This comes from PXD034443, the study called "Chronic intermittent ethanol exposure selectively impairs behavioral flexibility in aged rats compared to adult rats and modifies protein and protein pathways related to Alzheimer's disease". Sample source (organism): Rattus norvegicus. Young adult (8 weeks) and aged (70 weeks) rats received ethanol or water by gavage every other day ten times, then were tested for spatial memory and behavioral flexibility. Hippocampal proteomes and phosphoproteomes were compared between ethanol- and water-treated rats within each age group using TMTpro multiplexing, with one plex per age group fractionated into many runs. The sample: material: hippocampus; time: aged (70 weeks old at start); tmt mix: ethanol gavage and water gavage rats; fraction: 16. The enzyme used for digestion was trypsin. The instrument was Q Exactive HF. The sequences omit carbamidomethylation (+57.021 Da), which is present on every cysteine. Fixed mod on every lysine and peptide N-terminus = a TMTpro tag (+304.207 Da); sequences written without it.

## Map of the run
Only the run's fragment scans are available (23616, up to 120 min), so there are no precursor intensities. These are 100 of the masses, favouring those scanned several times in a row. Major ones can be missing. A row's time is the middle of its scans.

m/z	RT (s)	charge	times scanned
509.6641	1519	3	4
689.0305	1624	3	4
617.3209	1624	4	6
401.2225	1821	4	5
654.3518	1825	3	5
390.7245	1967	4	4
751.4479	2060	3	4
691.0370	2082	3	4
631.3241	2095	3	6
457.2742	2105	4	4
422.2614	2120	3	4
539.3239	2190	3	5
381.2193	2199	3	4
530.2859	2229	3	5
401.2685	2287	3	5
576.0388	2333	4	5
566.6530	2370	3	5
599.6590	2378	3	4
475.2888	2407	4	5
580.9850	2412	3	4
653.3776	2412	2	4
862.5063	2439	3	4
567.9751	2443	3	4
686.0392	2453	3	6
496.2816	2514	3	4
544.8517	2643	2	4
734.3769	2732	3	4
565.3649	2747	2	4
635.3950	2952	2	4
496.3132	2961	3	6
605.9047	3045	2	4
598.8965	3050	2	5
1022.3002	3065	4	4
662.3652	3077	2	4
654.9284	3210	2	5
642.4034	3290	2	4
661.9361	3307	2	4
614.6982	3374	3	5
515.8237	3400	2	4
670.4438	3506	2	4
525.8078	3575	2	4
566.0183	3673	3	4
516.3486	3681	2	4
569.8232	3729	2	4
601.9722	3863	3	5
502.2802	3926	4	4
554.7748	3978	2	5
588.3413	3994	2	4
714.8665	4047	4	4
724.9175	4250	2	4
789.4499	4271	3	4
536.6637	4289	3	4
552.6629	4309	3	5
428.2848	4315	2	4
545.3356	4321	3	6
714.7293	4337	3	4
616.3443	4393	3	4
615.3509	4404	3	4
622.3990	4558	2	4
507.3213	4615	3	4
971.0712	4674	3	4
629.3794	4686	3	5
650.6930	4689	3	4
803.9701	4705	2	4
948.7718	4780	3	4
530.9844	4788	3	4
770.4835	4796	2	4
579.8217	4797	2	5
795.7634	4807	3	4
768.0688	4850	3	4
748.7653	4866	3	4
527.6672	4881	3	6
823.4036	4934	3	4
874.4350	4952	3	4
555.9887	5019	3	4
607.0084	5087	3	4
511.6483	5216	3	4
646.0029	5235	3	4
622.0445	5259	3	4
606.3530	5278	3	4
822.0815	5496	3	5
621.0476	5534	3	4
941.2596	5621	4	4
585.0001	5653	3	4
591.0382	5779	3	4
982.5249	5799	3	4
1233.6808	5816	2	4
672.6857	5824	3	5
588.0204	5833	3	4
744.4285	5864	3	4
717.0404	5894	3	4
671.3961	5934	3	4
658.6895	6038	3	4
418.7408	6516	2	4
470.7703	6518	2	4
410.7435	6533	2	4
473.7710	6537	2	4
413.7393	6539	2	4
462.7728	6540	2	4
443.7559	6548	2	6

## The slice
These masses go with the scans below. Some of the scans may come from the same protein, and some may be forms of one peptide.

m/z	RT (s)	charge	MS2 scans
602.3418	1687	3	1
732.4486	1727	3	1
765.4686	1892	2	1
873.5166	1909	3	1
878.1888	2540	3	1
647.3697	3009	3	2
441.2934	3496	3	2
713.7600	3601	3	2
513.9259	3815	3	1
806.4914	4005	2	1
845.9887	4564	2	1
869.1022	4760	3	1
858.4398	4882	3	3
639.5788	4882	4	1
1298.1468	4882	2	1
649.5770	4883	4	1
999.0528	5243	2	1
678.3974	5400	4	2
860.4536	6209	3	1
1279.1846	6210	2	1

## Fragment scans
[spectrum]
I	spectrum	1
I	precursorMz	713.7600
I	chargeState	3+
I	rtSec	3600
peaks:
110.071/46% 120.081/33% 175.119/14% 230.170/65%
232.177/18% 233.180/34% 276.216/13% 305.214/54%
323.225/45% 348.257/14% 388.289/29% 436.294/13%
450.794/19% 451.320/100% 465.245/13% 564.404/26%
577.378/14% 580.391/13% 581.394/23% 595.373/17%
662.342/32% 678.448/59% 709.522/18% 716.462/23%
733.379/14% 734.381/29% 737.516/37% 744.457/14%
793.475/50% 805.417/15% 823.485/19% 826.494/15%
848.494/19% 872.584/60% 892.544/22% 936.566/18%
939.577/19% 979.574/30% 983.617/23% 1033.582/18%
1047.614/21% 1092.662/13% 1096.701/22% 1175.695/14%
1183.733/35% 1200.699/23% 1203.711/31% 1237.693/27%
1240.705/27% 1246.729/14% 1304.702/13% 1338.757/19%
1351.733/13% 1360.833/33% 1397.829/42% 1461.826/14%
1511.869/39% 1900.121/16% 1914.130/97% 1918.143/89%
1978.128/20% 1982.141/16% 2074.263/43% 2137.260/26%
Peak identities: y1 = 451.32; y2 = 564.40; y3 = 678.45; y4 = 793.48; y5 = 892.54; y6 = 979.57; y7 = 1092.66; b1 = 737.52; b2++ = 450.79; b3 = 1047.61; b7 = 1461.83; y8-CH4SO = 1175.70; y9-CH4SO = 1338.76; b3-CH4SO = 983.62; b4-CH4SO = 1096.70; b5-CH4SO = 1183.73; b7-CH4SO = 1397.83; b8-CH4SO = 1511.87; a1 = 709.52; a2 = 872.58; whole tag = 305.21
Candidate peptides:
  KYM(ox)LSVDNLK (0.99)
Source protein: Dynamin-1 (Dnm1, P21575)

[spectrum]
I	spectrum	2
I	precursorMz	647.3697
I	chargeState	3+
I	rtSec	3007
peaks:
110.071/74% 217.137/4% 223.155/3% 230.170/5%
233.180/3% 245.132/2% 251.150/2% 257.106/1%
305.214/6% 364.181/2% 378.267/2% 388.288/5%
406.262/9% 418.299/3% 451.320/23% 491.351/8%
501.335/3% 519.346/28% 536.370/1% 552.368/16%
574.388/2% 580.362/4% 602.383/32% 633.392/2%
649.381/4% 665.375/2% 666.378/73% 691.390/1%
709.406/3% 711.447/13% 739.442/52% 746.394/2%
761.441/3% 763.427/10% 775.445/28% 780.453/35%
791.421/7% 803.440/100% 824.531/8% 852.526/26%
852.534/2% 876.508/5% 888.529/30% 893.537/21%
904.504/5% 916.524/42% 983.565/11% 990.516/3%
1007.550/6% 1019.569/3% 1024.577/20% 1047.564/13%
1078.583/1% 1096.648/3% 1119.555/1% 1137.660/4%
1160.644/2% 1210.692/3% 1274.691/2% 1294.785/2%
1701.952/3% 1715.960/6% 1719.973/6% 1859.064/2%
Peak identities: y1 = 451.32; y2 = 552.37; y4 = 780.45; y5 = 893.54; y6 = 1024.58; y7 = 1137.66; b1 = 406.26; b2 = 519.35; b3 = 666.38; b4 = 803.44; b5 = 916.52; b6 = 1047.56; b7 = 1160.64; b8 = 1274.69; y3-NH3 = 649.38; y4-NH3 = 763.43; y5-NH3 = 876.51; y6-NH3 = 1007.55; b2-H2O = 501.34; b3-CH4SO = 602.38; b4-CH4SO = 739.44; b5-CH4SO = 852.53; b6-CH4SO = 983.57; b7-CH4SO = 1096.65; b8-CH4SO = 1210.69; a1 = 378.27; a2 = 491.35; a4 = 775.45; a5 = 888.53; a6 = 1019.57; internal LM-CO = 217.14; internal HL-CO = 223.16; internal LM = 245.13; internal HL = 251.15; immonium H = 110.07; whole tag = 305.21
Candidate peptides:
  TIM(ox)HLMINNTK (0.99)
Source protein: Dynamin-1 (Dnm1, P21575) (or a close relative)

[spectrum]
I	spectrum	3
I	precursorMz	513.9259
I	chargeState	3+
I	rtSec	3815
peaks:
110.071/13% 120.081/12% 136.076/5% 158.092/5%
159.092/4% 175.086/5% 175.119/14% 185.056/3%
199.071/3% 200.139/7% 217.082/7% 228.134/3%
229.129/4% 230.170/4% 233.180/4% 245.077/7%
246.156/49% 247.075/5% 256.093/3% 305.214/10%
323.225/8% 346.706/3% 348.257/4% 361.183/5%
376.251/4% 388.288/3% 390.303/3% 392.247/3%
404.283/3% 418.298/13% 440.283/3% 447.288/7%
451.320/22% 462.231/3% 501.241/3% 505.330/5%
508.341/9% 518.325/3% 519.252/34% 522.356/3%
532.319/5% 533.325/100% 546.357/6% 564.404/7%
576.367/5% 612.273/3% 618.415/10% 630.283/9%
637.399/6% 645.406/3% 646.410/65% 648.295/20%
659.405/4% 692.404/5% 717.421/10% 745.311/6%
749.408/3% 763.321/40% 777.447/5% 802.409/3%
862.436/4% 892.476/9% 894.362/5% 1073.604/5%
Peak identities: y1 = 175.12; y2 = 246.16; y3 = 361.18; y4 = 462.23; y5 = 519.25; y6 = 648.30; y7 = 763.32; y8 = 894.36; b1 = 418.30; b2 = 533.33; b3 = 646.41; b4 = 777.45; b5 = 892.48; y1-NH3 = 158.09; y2-NH3 = 229.13; y5-H2O = 501.24; y6-H2O = 630.28; y7-H2O = 745.31; a1 = 390.30; a2 = 505.33; a3 = 618.42; internal TD-H2O = 199.07; internal TD = 217.08; internal DE = 245.08; internal MD = 247.08; whole tag = 305.21
Candidate peptides:
  LDLMDEGTDAR (0.99)
Source protein: Dynamin-1 (Dnm1, P21575) (or a close relative)

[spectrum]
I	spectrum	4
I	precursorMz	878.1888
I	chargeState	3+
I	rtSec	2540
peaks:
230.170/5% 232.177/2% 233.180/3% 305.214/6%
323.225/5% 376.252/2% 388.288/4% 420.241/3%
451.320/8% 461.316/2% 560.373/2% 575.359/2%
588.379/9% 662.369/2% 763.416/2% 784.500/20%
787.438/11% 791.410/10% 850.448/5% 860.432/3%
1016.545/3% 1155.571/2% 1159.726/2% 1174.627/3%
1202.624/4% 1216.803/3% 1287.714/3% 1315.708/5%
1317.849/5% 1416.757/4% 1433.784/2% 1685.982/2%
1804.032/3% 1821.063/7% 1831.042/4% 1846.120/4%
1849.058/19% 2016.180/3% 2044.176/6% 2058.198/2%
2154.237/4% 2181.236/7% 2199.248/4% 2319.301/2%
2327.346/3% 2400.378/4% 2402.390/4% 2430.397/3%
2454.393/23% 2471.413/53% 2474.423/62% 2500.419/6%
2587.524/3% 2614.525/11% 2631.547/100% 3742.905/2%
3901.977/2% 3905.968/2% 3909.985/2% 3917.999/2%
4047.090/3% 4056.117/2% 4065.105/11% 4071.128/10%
Peak identities: y1 = 451.32; y2 = 588.38; y4 = 784.50; y5 = 1216.80; y6 = 1317.85; y10 = 1846.12; y12 = 2058.20; b1 = 461.32; b2 = 575.36; b4 = 787.44; b6 = 1016.55; b7 = 1202.62; b8 = 1315.71; b9 = 1416.76; b10 = 1849.06; y13-H2O = 2154.24; b10-H2O = 1831.04; a7 = 1174.63; a8 = 1287.71; a10 = 1821.06; whole tag = 305.21
Candidate peptides:
  RNPDTQWITKPVHK (0.99)
Source protein: Large ribosomal subunit protein eL15 (Rpl15, P61314)

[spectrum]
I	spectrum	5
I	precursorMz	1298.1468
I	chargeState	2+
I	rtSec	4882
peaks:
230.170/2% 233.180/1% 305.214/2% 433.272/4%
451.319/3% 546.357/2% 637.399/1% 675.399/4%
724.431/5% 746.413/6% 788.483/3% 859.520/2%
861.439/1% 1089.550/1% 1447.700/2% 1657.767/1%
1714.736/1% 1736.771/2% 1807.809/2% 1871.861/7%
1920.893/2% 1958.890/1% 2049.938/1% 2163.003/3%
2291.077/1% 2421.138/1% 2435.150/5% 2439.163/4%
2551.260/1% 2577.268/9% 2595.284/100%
Peak identities: y1 = 451.32; y2 = 637.40; y3 = 724.43; y6 = 1089.55; y9 = 1447.70; y11 = 1736.77; y12 = 1807.81; y13 = 1920.89; y14 = 2049.94; y15 = 2163.00; b1 = 433.27; b2 = 546.36; b3 = 675.40; b4 = 788.48; b5 = 859.52; b11 = 1657.77; b13 = 1871.86; b14 = 1958.89; parent = 2595.28; whole tag = 305.21
Candidate peptides:
  QLELACETQEEVDSWK with a sodium ion in place of a proton (+21.982 Da); the site is not settled (0.90)
Source protein: Dynamin-1 (Dnm1, P21575)

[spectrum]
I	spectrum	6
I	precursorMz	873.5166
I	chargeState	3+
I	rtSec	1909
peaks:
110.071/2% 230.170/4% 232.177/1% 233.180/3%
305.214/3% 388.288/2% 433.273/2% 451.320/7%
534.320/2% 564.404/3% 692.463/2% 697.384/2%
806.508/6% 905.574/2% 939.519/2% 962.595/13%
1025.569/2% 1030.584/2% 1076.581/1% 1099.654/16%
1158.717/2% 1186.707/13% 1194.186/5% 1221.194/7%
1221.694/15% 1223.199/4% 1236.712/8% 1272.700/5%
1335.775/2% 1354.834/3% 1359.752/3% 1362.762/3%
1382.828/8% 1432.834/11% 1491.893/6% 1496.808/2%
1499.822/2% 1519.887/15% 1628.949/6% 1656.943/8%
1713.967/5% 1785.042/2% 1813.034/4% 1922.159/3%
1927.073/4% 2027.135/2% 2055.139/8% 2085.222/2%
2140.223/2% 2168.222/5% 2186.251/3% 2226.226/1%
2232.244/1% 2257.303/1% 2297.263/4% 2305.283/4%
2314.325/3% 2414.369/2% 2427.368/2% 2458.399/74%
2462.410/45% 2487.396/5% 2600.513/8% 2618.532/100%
Peak identities: y1 = 451.32; y2 = 564.40; y3 = 692.46; y4 = 806.51; y5 = 905.57; y6 = 962.60; y7 = 1099.65; y8 = 1236.71; y9 = 1335.78; y10 = 1432.83; y12 = 1922.16; y13 = 2085.22; y14 = 2186.25; y15 = 2257.30; b2 = 433.27; b3 = 534.32; b4 = 697.38; b6 = 1186.71; b8 = 1382.83; b9 = 1519.89; b10 = 1656.94; b11 = 1713.97; b12 = 1813.03; b13 = 1927.07; b14 = 2055.14; b15 = 2168.22; a6 = 1158.72; a8 = 1354.83; a9 = 1491.89; a10 = 1628.95; a12 = 1785.04; a14 = 2027.14; a15 = 2140.22; parent = 2618.53; immonium H = 110.07; whole tag = 305.21
Candidate peptides:
  GATYGKPVHHGVNQLK (0.99)
Source protein: Large ribosomal subunit protein eL15 (Rpl15, P61314)

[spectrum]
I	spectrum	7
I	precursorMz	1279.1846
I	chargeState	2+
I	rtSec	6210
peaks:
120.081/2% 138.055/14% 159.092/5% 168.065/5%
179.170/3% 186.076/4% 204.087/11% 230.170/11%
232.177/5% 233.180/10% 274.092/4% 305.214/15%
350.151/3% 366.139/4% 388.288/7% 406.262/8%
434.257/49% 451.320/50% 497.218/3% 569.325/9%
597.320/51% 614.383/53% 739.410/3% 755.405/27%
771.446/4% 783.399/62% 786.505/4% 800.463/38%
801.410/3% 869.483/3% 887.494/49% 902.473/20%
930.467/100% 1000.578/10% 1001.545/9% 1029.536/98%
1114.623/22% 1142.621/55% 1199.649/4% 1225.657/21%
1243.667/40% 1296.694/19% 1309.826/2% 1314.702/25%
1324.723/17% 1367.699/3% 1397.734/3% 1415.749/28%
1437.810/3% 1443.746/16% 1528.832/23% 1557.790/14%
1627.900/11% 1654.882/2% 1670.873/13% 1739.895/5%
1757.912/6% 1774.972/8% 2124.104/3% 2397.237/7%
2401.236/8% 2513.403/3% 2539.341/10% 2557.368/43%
Peak identities: y1 = 451.32; y2 = 614.38; y3 = 800.46; y4 = 887.49; y5 = 1000.58; y6 = 1114.62; y9 = 1415.75; y10 = 1528.83; y11 = 1627.90; y12 = 1774.97; y14 = 2124.10; b1 = 434.26; b2 = 597.32; b3 = 783.40; b4 = 930.47; b5 = 1029.54; b6 = 1142.62; b7 = 1243.67; b8 = 1314.70; b9 = 1443.75; b10 = 1557.79; b11 = 1670.87; b12 = 1757.91; y4-H2O = 869.48; y9-H2O = 1397.73; b7-H2O = 1225.66; b8-H2O = 1296.69; b12-H2O = 1739.90; a1 = 406.26; a2 = 569.33; a3 = 755.41; a4 = 902.47; a5 = 1001.55; parent = 2557.37; internal YW = 350.15; internal YWF = 497.22; immonium F = 120.08; immonium W = 159.09; whole tag = 305.21
Candidate peptides:
  EYWFVLTAENLSWYK (0.99)
Source protein: Dynamin-1 (Dnm1, P21575)

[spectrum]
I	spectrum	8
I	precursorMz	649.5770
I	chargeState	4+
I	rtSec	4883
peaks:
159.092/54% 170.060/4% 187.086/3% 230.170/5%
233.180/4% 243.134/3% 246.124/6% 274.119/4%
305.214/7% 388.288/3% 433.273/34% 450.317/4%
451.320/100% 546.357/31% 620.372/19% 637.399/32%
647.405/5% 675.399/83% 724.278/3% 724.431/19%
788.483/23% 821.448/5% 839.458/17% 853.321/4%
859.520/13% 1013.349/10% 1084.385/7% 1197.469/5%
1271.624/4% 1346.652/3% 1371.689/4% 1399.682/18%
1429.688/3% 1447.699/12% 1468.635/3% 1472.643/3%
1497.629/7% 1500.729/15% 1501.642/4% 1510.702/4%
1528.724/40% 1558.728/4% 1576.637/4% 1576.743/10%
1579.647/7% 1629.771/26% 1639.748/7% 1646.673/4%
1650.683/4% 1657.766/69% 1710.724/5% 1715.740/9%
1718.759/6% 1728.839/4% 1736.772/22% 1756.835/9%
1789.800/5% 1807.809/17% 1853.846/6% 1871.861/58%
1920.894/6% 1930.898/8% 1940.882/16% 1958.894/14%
The same neutral mass as scan 5, at another charge and at about the same time. A modification may sit on another residue here, which would move the fragments between the two sites. The peaks in common include that scan's b14, y1, y2, y3, y9, y11, y12 and y13.
Peak identities: y1 = 451.32; y2 = 637.40; y3 = 724.43; y4 = 839.46; y8 = 1346.65; y9 = 1447.70; y10 = 1576.74; y11 = 1736.77; y12 = 1807.81; y13 = 1920.89; b1 = 433.27; b2 = 546.36; b3 = 675.40; b4 = 788.48; b5 = 859.52; b10 = 1528.72; b11 = 1657.77; b12 = 1756.84; b13 = 1871.86; b14 = 1958.89; y2-NH3 = 620.37; y4-H2O = 821.45; y9-H2O = 1429.69; y10-H2O = 1558.73; y11-H2O = 1718.76; y12-H2O = 1789.80; b10-H2O = 1510.70; b11-H2O = 1639.75; b13-H2O = 1853.85; b14-H2O = 1940.88; a3 = 647.41; a10 = 1500.73; a11 = 1629.77; a12 = 1728.84; a14 = 1930.90; internal LE = 243.13; internal SW-CO = 246.12; internal SW = 274.12; immonium W = 159.09; whole tag = 305.21
Candidate peptides:
  QLELACETQEEVDSWK with a sodium ion in place of a proton (+21.982 Da); the site is not settled (0.90)
Source protein: Dynamin-1 (Dnm1, P21575)

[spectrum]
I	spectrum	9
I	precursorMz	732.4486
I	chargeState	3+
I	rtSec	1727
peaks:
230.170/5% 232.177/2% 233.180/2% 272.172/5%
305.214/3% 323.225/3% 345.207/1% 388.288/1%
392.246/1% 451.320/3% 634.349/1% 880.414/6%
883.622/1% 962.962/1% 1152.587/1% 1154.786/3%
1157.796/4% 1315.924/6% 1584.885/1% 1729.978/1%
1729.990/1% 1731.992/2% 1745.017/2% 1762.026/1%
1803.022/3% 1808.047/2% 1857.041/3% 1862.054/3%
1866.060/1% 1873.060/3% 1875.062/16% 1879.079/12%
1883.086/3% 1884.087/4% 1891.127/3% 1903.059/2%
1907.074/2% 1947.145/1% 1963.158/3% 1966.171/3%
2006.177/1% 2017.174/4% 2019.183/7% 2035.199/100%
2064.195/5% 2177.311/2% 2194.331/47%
Peak identities: y1 = 451.32; y2 = 883.62; y3 = 1315.92; b1 = 392.25; b3 = 634.35; b5 = 880.41; b7 = 1745.02; whole tag = 305.21
Candidate peptides:
  SNQMN(deam)KKK (0.80)
  anything else (0.20)
Source protein: Dynamin-1 (Dnm1, P21575), if the peptide is right

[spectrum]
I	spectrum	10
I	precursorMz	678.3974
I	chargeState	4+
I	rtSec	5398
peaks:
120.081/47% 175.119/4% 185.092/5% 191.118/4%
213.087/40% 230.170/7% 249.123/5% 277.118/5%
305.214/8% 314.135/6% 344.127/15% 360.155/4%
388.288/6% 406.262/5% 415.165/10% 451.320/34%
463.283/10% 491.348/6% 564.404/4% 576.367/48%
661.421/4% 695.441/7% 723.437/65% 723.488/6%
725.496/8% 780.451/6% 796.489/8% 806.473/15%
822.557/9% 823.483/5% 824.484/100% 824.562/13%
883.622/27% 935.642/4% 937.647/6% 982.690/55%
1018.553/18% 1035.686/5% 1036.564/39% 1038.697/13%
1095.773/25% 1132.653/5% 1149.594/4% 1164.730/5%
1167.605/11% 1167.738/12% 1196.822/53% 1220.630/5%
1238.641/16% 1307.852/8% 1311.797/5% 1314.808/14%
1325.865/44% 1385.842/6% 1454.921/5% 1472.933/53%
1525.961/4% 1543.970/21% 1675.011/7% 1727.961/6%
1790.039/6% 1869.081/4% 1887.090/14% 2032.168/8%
Peak identities: y1 = 451.32; y2 = 883.62; y3 = 982.69; y4 = 1095.77; y5 = 1196.82; y6 = 1325.87; y7 = 1472.93; y8 = 1543.97; y9 = 1675.01; y10 = 1790.04; y11 = 1887.09; b1 = 406.26; b2 = 463.28; b3 = 576.37; b4 = 723.44; b5 = 824.48; b7 = 1036.56; b8 = 1167.61; b9 = 1238.64; y6-H2O = 1307.85; y7-H2O = 1454.92; y8-H2O = 1525.96; y11-H2O = 1869.08; b5-H2O = 806.47; b7-H2O = 1018.55; b8-H2O = 1149.59; b9-H2O = 1220.63; a4 = 695.44; a5 = 796.49; internal PD-CO = 185.09; internal PD = 213.09; internal FT = 249.12; internal FE = 277.12; internal TPD = 314.14; internal PDM = 344.13; internal PDMA = 415.17; immonium F = 120.08; whole tag = 305.21
Candidate peptides:
  TGLFTPDMAFETIVKK (0.99)
Source protein: a variant or close relative of Dynamin-1 (Dnm1, P21575)

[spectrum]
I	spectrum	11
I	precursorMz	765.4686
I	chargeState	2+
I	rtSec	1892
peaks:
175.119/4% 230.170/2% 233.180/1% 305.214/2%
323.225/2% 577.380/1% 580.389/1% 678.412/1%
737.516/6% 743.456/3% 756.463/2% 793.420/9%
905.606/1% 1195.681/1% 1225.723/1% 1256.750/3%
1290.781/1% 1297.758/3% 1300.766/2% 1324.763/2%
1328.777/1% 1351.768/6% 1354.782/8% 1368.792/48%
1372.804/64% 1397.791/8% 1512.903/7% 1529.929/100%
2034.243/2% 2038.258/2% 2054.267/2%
Peak identities: y1 = 175.12; y7 = 793.42; b1 = 737.52; b3 = 905.61; b6 = 1256.75; b7++ = 678.41; parent-H2O++ = 756.46; parent = 1529.93; whole tag = 305.21
Candidate peptides:
  KPATSYVR (0.90)
Source protein: Large ribosomal subunit protein eL28 (Rpl28, P17702)

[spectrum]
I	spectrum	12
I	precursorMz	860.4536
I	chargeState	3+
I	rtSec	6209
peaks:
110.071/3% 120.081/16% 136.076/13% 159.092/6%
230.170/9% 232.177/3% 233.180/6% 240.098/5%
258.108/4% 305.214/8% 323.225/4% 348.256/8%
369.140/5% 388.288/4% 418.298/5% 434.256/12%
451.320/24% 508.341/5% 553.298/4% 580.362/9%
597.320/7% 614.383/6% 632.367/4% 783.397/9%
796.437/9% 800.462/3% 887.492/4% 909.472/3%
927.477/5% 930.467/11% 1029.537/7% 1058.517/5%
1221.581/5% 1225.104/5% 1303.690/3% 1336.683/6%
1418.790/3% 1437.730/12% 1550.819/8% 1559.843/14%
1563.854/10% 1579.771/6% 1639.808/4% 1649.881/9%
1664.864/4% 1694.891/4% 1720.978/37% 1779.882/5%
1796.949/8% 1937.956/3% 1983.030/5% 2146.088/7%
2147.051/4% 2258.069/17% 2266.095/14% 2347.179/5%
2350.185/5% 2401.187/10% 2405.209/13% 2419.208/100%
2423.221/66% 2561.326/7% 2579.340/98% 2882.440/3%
Against scan 7, this peptide measures about 21.98 Da heavier. Recurring here: scan 7's b2, b3, b4, b5, y1, y2, y3 and y4. Moved by the same mass: scan 7's b10 to 1579.77, b12 to 1779.88, y9 to 1437.73, y10 to 1550.82, y11 to 1649.88.
Peak identities: y1 = 451.32; y2 = 614.38; y3 = 800.46; y4 = 887.49; y8 = 1336.68; y9 = 1437.73; y10 = 1550.82; y11 = 1649.88; y12 = 1796.95; y13 = 1983.03; y14 = 2146.09; b1 = 434.26; b2 = 597.32; b3 = 783.40; b4 = 930.47; b5 = 1029.54; b10 = 1579.77; b12 = 1779.88; parent = 2579.34; immonium F = 120.08; immonium Y = 136.08; immonium W = 159.09; whole tag = 305.21
Candidate peptides:
  EYWFVLTAENLSWYK + a sodium ion in place of a proton (+21.982 Da) (site open) (0.90)
Source protein: Dynamin-1 (Dnm1, P21575)

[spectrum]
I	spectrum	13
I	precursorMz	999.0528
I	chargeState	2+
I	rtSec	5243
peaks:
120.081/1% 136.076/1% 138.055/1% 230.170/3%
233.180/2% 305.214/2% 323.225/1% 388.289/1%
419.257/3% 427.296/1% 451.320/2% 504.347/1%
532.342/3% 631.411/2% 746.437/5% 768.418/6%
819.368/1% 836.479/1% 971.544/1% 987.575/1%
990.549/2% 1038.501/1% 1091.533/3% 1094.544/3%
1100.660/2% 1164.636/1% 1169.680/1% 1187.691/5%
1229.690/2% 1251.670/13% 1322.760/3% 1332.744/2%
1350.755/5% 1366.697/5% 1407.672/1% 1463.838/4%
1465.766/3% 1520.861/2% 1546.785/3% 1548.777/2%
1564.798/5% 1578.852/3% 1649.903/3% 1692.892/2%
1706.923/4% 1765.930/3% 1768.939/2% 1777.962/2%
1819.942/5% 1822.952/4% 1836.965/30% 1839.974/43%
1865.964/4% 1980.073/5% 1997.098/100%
Peak identities: y1 = 451.32; y8 = 1229.69; y9 = 1366.70; y10 = 1465.77; y11 = 1578.85; b1 = 419.26; b2 = 532.34; b3 = 631.41; b4 = 768.42; b11 = 1546.79; a2 = 504.35; parent-NH3++ = 990.55; parent = 1997.10; immonium Y = 136.08; whole tag = 305.21
Candidate peptides:
  NLVDSYMAIVNK + a sodium ion in place of a proton (+21.982 Da) (site open) (0.40)
  anything else (0.60)
Source protein: Dynamin-1 (Dnm1, P21575), if the peptide is right

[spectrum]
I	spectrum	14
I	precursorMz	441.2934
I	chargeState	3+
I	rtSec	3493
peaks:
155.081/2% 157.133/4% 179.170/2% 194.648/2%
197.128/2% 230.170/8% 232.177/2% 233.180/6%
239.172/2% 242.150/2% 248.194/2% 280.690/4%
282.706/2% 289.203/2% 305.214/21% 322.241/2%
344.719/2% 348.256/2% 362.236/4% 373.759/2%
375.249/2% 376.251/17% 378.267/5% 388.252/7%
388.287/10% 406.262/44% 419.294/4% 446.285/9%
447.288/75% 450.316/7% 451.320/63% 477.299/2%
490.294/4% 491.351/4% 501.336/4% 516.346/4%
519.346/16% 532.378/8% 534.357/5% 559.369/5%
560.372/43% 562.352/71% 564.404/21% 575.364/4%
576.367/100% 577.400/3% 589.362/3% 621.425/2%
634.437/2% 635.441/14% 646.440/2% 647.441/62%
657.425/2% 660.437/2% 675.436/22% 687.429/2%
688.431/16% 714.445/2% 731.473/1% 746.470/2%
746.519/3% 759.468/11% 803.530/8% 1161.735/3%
Peak identities: y1 = 451.32; y2 = 534.36; y3 = 647.44; y4++ = 373.76; y5 = 803.53; b1 = 406.26; b2 = 519.35; b3 = 576.37; b4 = 675.44; y2-H2O = 516.35; b2-H2O = 501.34; b4-H2O = 657.43; a1 = 378.27; a2 = 491.35; internal IT(-h2o) = 197.13; whole tag = 305.21
Candidate peptides:
  TIGVIT(-h2o)K (0.90)
Source protein: Dynamin-1 (Dnm1, P21575) (or a close relative)

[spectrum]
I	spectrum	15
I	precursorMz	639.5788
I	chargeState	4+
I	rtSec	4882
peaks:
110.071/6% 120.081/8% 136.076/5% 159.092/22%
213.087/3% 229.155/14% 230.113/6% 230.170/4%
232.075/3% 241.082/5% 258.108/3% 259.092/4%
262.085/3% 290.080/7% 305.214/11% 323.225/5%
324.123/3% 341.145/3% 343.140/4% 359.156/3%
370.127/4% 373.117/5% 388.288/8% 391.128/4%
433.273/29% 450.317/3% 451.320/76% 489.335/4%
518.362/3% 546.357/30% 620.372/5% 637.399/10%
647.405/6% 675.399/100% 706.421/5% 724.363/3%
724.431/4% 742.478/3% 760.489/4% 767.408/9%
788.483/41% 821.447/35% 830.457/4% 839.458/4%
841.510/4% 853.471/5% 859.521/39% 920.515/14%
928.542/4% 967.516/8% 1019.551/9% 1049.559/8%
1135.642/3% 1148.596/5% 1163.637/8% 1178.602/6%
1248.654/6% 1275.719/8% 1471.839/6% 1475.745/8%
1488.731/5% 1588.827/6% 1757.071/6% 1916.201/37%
Peak identities: y1 = 451.32; y2 = 637.40; y3 = 724.43; y4 = 821.45; y5 = 920.52; y6 = 1049.56; y7 = 1178.60; b1 = 433.27; b2 = 546.36; b3 = 675.40; b4 = 788.48; b5 = 859.52; b6 = 1019.55; b7 = 1148.60; y2-NH3 = 620.37; y3-H2O = 706.42; b5-H2O = 841.51; b10-H2O = 1488.73; a2 = 518.36; a3 = 647.41; a4 = 760.49; internal TQ = 230.11; internal AC = 232.08; internal EE-H2O = 241.08; internal QE = 258.11; internal EE = 259.09; internal CE-CO = 262.09; internal CE = 290.08; internal ETQ-H2O = 341.15; internal ETQ = 359.16; internal CET-H2O = 373.12; internal CET = 391.13; immonium W = 159.09; whole tag = 305.21
Candidate peptides:
  QLELACETQEEVD(-h2o)SWK (0.45)
  QLELACETQEEVDS(-h2o)WK (0.25)
  QLELACET(-h2o)QEEVDSWK (0.10)
  anything else (0.20)
The fragments leave the site open.
Source protein: Dynamin-1 (Dnm1, P21575), if the peptide is right

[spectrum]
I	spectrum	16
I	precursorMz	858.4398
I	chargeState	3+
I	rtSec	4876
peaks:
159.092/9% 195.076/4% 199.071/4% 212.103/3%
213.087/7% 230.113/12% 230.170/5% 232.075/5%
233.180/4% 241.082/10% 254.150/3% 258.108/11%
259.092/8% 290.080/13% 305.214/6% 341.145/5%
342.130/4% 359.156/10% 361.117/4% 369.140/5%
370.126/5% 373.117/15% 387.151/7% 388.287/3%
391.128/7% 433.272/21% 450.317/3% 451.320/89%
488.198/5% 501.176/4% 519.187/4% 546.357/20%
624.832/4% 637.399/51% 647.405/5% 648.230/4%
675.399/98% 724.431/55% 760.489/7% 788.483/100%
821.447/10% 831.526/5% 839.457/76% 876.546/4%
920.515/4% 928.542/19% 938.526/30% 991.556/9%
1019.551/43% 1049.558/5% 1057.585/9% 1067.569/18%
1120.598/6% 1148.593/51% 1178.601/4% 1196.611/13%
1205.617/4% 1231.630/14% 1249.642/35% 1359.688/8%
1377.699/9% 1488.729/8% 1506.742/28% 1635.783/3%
Relative to scan 8, the neutral mass is about 21.98 Da lighter. Recurring here: that scan's b1, b2, b3, b4, y1, y2, y3 and y4. Shifted by that mass: scan 8's b10 to 1506.74, b11 to 1635.78.
Peak identities: y1 = 451.32; y2 = 637.40; y3 = 724.43; y4 = 839.46; y5 = 938.53; y6 = 1067.57; y7 = 1196.61; b1 = 433.27; b2 = 546.36; b3 = 675.40; b4 = 788.48; b6 = 1019.55; b7 = 1148.59; b8 = 1249.64; b9 = 1377.70; b10 = 1506.74; b11 = 1635.78; y4-H2O = 821.45; y5-H2O = 920.52; y6-H2O = 1049.56; y7-H2O = 1178.60; b8-H2O = 1231.63; b9-H2O = 1359.69; b10-H2O = 1488.73; a3 = 647.41; a4 = 760.49; a6 = 991.56; a7 = 1120.60; internal TQ-H2O = 212.10; internal TQ = 230.11; internal AC = 232.08; internal EE-H2O = 241.08; internal QE = 258.11; internal EE = 259.09; internal CE = 290.08; internal ETQ-H2O = 341.15; internal ETQ = 359.16; internal ACE = 361.12; internal QEE-H2O = 369.14; internal CET-H2O = 373.12; internal QEE = 387.15; internal CET = 391.13; internal ETQE = 488.20; internal CETQ = 519.19; immonium W = 159.09; whole tag = 305.21
Candidate peptides:
  QLELACETQEEVDSWK (0.99)
Source protein: Dynamin-1 (Dnm1, P21575)

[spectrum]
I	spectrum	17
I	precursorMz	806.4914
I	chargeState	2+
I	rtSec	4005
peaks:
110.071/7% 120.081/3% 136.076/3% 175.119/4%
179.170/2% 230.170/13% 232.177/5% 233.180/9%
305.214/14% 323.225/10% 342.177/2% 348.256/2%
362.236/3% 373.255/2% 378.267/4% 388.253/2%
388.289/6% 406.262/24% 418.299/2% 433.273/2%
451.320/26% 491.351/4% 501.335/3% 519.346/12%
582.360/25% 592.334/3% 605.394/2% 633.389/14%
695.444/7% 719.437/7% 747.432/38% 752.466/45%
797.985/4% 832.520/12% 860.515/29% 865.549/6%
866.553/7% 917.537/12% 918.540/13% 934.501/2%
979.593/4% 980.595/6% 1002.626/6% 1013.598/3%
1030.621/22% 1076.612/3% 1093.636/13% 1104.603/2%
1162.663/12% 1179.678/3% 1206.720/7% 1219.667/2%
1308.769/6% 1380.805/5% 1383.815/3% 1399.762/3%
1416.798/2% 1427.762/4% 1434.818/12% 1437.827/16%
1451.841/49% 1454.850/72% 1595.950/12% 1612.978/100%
Peak identities: y1 = 451.32; y2 = 582.36; y3 = 695.44; y4 = 752.47; y5 = 865.55; y6 = 979.59; y7 = 1093.64; y8 = 1206.72; b1 = 406.26; b2 = 519.35; b3 = 633.39; b4 = 747.43; b5 = 860.52; b6 = 917.54; b7 = 1030.62; y7-NH3 = 1076.61; b2-H2O = 501.34; b7-NH3 = 1013.60; a1 = 378.27; a2 = 491.35; a3 = 605.39; a4 = 719.44; a5 = 832.52; a7 = 1002.63; parent-NH3++ = 797.99; internal INN = 342.18; whole tag = 305.21; b6 isotope = 918.54
Candidate peptides:
  TINNIGIMK (0.99)
Source protein: Dynamin-1 (Dnm1, P21575)

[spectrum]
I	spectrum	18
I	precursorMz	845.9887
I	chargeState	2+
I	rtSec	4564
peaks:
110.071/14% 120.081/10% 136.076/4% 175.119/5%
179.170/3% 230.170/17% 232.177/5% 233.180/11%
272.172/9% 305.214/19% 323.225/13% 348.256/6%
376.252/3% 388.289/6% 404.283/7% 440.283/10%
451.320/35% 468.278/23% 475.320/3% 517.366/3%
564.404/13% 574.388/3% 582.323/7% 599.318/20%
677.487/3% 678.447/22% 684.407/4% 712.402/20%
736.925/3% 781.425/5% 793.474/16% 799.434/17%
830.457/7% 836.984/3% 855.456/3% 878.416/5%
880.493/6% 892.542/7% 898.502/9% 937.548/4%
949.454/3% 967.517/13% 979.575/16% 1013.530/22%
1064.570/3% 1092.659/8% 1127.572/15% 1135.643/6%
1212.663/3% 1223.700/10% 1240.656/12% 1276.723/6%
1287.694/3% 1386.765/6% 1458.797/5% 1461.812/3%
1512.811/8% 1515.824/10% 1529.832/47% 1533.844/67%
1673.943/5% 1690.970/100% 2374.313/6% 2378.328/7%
Relative to scan 1, the neutral mass is about 448.30 Da lighter. Recurring here: scan 1's y1, y2, y3, y4, y5, y6 and y7. Moved by the same mass: that scan's b3 to 599.32 (b2 here), b7 to 1013.53 (b6 here).
Peak identities: y1 = 451.32; y2 = 564.40; y3 = 678.45; y4 = 793.47; y5 = 892.54; y6 = 979.58; y7 = 1092.66; y8 = 1223.70; b1 = 468.28; b2 = 599.32; b3 = 712.40; b4 = 799.43; b5 = 898.50; b6 = 1013.53; b7 = 1127.57; b8 = 1240.66; b4-H2O = 781.43; b5-H2O = 880.49; a1 = 440.28; a3 = 684.41; a8 = 1212.66; parent-H2O++ = 836.98; parent = 1690.97; immonium Y = 136.08; whole tag = 305.21
Candidate peptides:
  YMLSVDNLK (0.99)
Source protein: Dynamin-1 (Dnm1, P21575)

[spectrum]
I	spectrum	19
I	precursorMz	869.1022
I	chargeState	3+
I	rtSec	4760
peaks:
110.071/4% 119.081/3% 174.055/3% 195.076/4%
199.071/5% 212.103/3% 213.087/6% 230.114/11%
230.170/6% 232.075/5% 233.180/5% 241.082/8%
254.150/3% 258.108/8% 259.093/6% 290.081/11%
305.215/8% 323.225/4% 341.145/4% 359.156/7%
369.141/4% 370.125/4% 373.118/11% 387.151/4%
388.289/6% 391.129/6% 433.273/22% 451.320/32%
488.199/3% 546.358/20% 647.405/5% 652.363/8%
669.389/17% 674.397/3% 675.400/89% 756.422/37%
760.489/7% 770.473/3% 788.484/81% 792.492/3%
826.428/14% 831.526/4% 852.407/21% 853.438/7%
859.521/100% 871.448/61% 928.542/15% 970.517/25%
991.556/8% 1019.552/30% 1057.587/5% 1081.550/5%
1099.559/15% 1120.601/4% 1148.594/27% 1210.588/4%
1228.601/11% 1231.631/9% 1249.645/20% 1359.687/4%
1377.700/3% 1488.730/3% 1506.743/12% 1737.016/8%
Relative to scan 16, this peptide measures about 31.99 Da heavier. Recurring here: that scan's b3, b4, b6, b7, b8, b9, b10 and y1. Shifted by that mass: scan 16's y2 to 669.39, y3 to 756.42, y4 to 871.45, y5 to 970.52, y6 to 1099.56.
Peak identities: y1 = 451.32; y2 = 669.39; y3 = 756.42; y4 = 871.45; y5 = 970.52; y6 = 1099.56; y7 = 1228.60; b1 = 433.27; b2 = 546.36; b3 = 675.40; b4 = 788.48; b5 = 859.52; b6 = 1019.55; b7 = 1148.59; b8 = 1249.65; b9 = 1377.70; b10 = 1506.74; y2-NH3 = 652.36; y4-H2O = 853.44; y6-H2O = 1081.55; y7-H2O = 1210.59; b4-H2O = 770.47; b8-H2O = 1231.63; b9-H2O = 1359.69; b10-H2O = 1488.73; a3 = 647.41; a4 = 760.49; a5 = 831.53; a6 = 991.56; a7 = 1120.60; internal TQ-H2O = 212.10; internal TQ = 230.11; internal AC = 232.08; internal EE-H2O = 241.08; internal QE = 258.11; internal EE = 259.09; internal CE = 290.08; internal ETQ-H2O = 341.15; internal ETQ = 359.16; internal QEE-H2O = 369.14; internal CET-H2O = 373.12; internal QEE = 387.15; internal CET = 391.13; internal ETQE = 488.20; whole tag = 305.22
Candidate peptides:
  QLELACETQEEVDSW(diox)K (0.90)
Source protein: Dynamin-1 (Dnm1, P21575)

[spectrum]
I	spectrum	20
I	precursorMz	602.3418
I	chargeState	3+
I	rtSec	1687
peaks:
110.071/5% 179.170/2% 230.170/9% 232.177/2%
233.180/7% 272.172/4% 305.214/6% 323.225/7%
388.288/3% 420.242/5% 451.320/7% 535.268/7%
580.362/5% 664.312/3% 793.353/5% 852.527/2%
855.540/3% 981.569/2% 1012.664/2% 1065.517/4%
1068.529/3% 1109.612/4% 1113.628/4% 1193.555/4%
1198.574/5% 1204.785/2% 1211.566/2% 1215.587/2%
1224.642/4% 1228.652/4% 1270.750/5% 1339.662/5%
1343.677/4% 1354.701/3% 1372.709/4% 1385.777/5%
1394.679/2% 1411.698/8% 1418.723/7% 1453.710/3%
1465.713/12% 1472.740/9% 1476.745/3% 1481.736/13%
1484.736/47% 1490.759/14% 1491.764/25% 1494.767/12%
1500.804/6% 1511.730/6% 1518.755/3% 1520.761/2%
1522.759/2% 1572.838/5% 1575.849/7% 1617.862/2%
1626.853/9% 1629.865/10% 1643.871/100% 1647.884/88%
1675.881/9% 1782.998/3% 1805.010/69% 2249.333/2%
Peak identities: y1 = 451.32; y2 = 580.36; y3 = 1012.66; y5 = 1270.75; y6 = 1385.78; b1 = 420.24; b2 = 535.27; b3 = 664.31; b4 = 793.35; b6 = 1354.70; parent = 1805.01; whole tag = 305.21
Candidate peptides:
  DDEEKEK (0.90)
Source protein: Dynamin-1 (Dnm1, P21575) (or a close relative)

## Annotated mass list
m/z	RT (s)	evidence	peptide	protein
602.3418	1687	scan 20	DDEEKEK	Dnm1 (or a close relative)
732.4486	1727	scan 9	SNQMN(deam)KKK (uncertain)	Dnm1, if the peptide is right
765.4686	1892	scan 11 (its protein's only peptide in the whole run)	KPATSYVR	Rpl28 (rests on one peptide)
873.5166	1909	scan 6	GATYGKPVHHGVNQLK	Rpl15
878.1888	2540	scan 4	RNPDTQWITKPVHK	Rpl15
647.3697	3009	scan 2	TIM(ox)HLMINNTK	Dnm1 (or a close relative)
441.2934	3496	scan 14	TIGVIT(-h2o)K	Dnm1 (or a close relative)
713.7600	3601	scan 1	KYM(ox)LSVDNLK	Dnm1
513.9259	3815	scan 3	LDLMDEGTDAR	Dnm1 (or a close relative)
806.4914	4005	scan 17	TINNIGIMK	Dnm1
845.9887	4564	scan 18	YMLSVDNLK	Dnm1
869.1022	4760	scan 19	QLELACETQEEVDSW(diox)K	Dnm1
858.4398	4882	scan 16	QLELACETQEEVDSWK	Dnm1
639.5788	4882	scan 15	QLELACETQEEVD(-h2o)SWK (only a guess)	Dnm1, if the peptide is right
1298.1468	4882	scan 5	QLELACETQEEVDSWK, carrying a sodium ion in place of a proton (+21.982 Da) at an undetermined site	Dnm1
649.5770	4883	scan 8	QLELACETQEEVDSWK plus a sodium ion in place of a proton (+21.982 Da), site not determined	Dnm1
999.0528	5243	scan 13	NLVDSYMAIVNK with a sodium ion in place of a proton (+21.982 Da); the site is not settled (only a guess)	Dnm1, if the peptide is right
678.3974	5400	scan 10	TGLFTPDMAFETIVKK	a variant or close relative of Dnm1
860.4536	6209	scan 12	EYWFVLTAENLSWYK with a sodium ion in place of a proton (+21.982 Da) (unlocalised)	Dnm1
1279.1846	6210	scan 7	EYWFVLTAENLSWYK	Dnm1

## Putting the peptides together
- Scans 1, 2, 3, 5, 7, 8, 10, 12, 14, 16, 17, 18, 19 and 20: 10 peptides of Dynamin-1 (Dnm1, P21575) or of its close relatives. Scans 9, 13 and 15 may belong here too.
- Scans 4 and 6: 2 peptides of Large ribosomal subunit protein eL15 (Rpl15, P61314). These scans cover residues 78-93 and 144-157 of its 204 residues.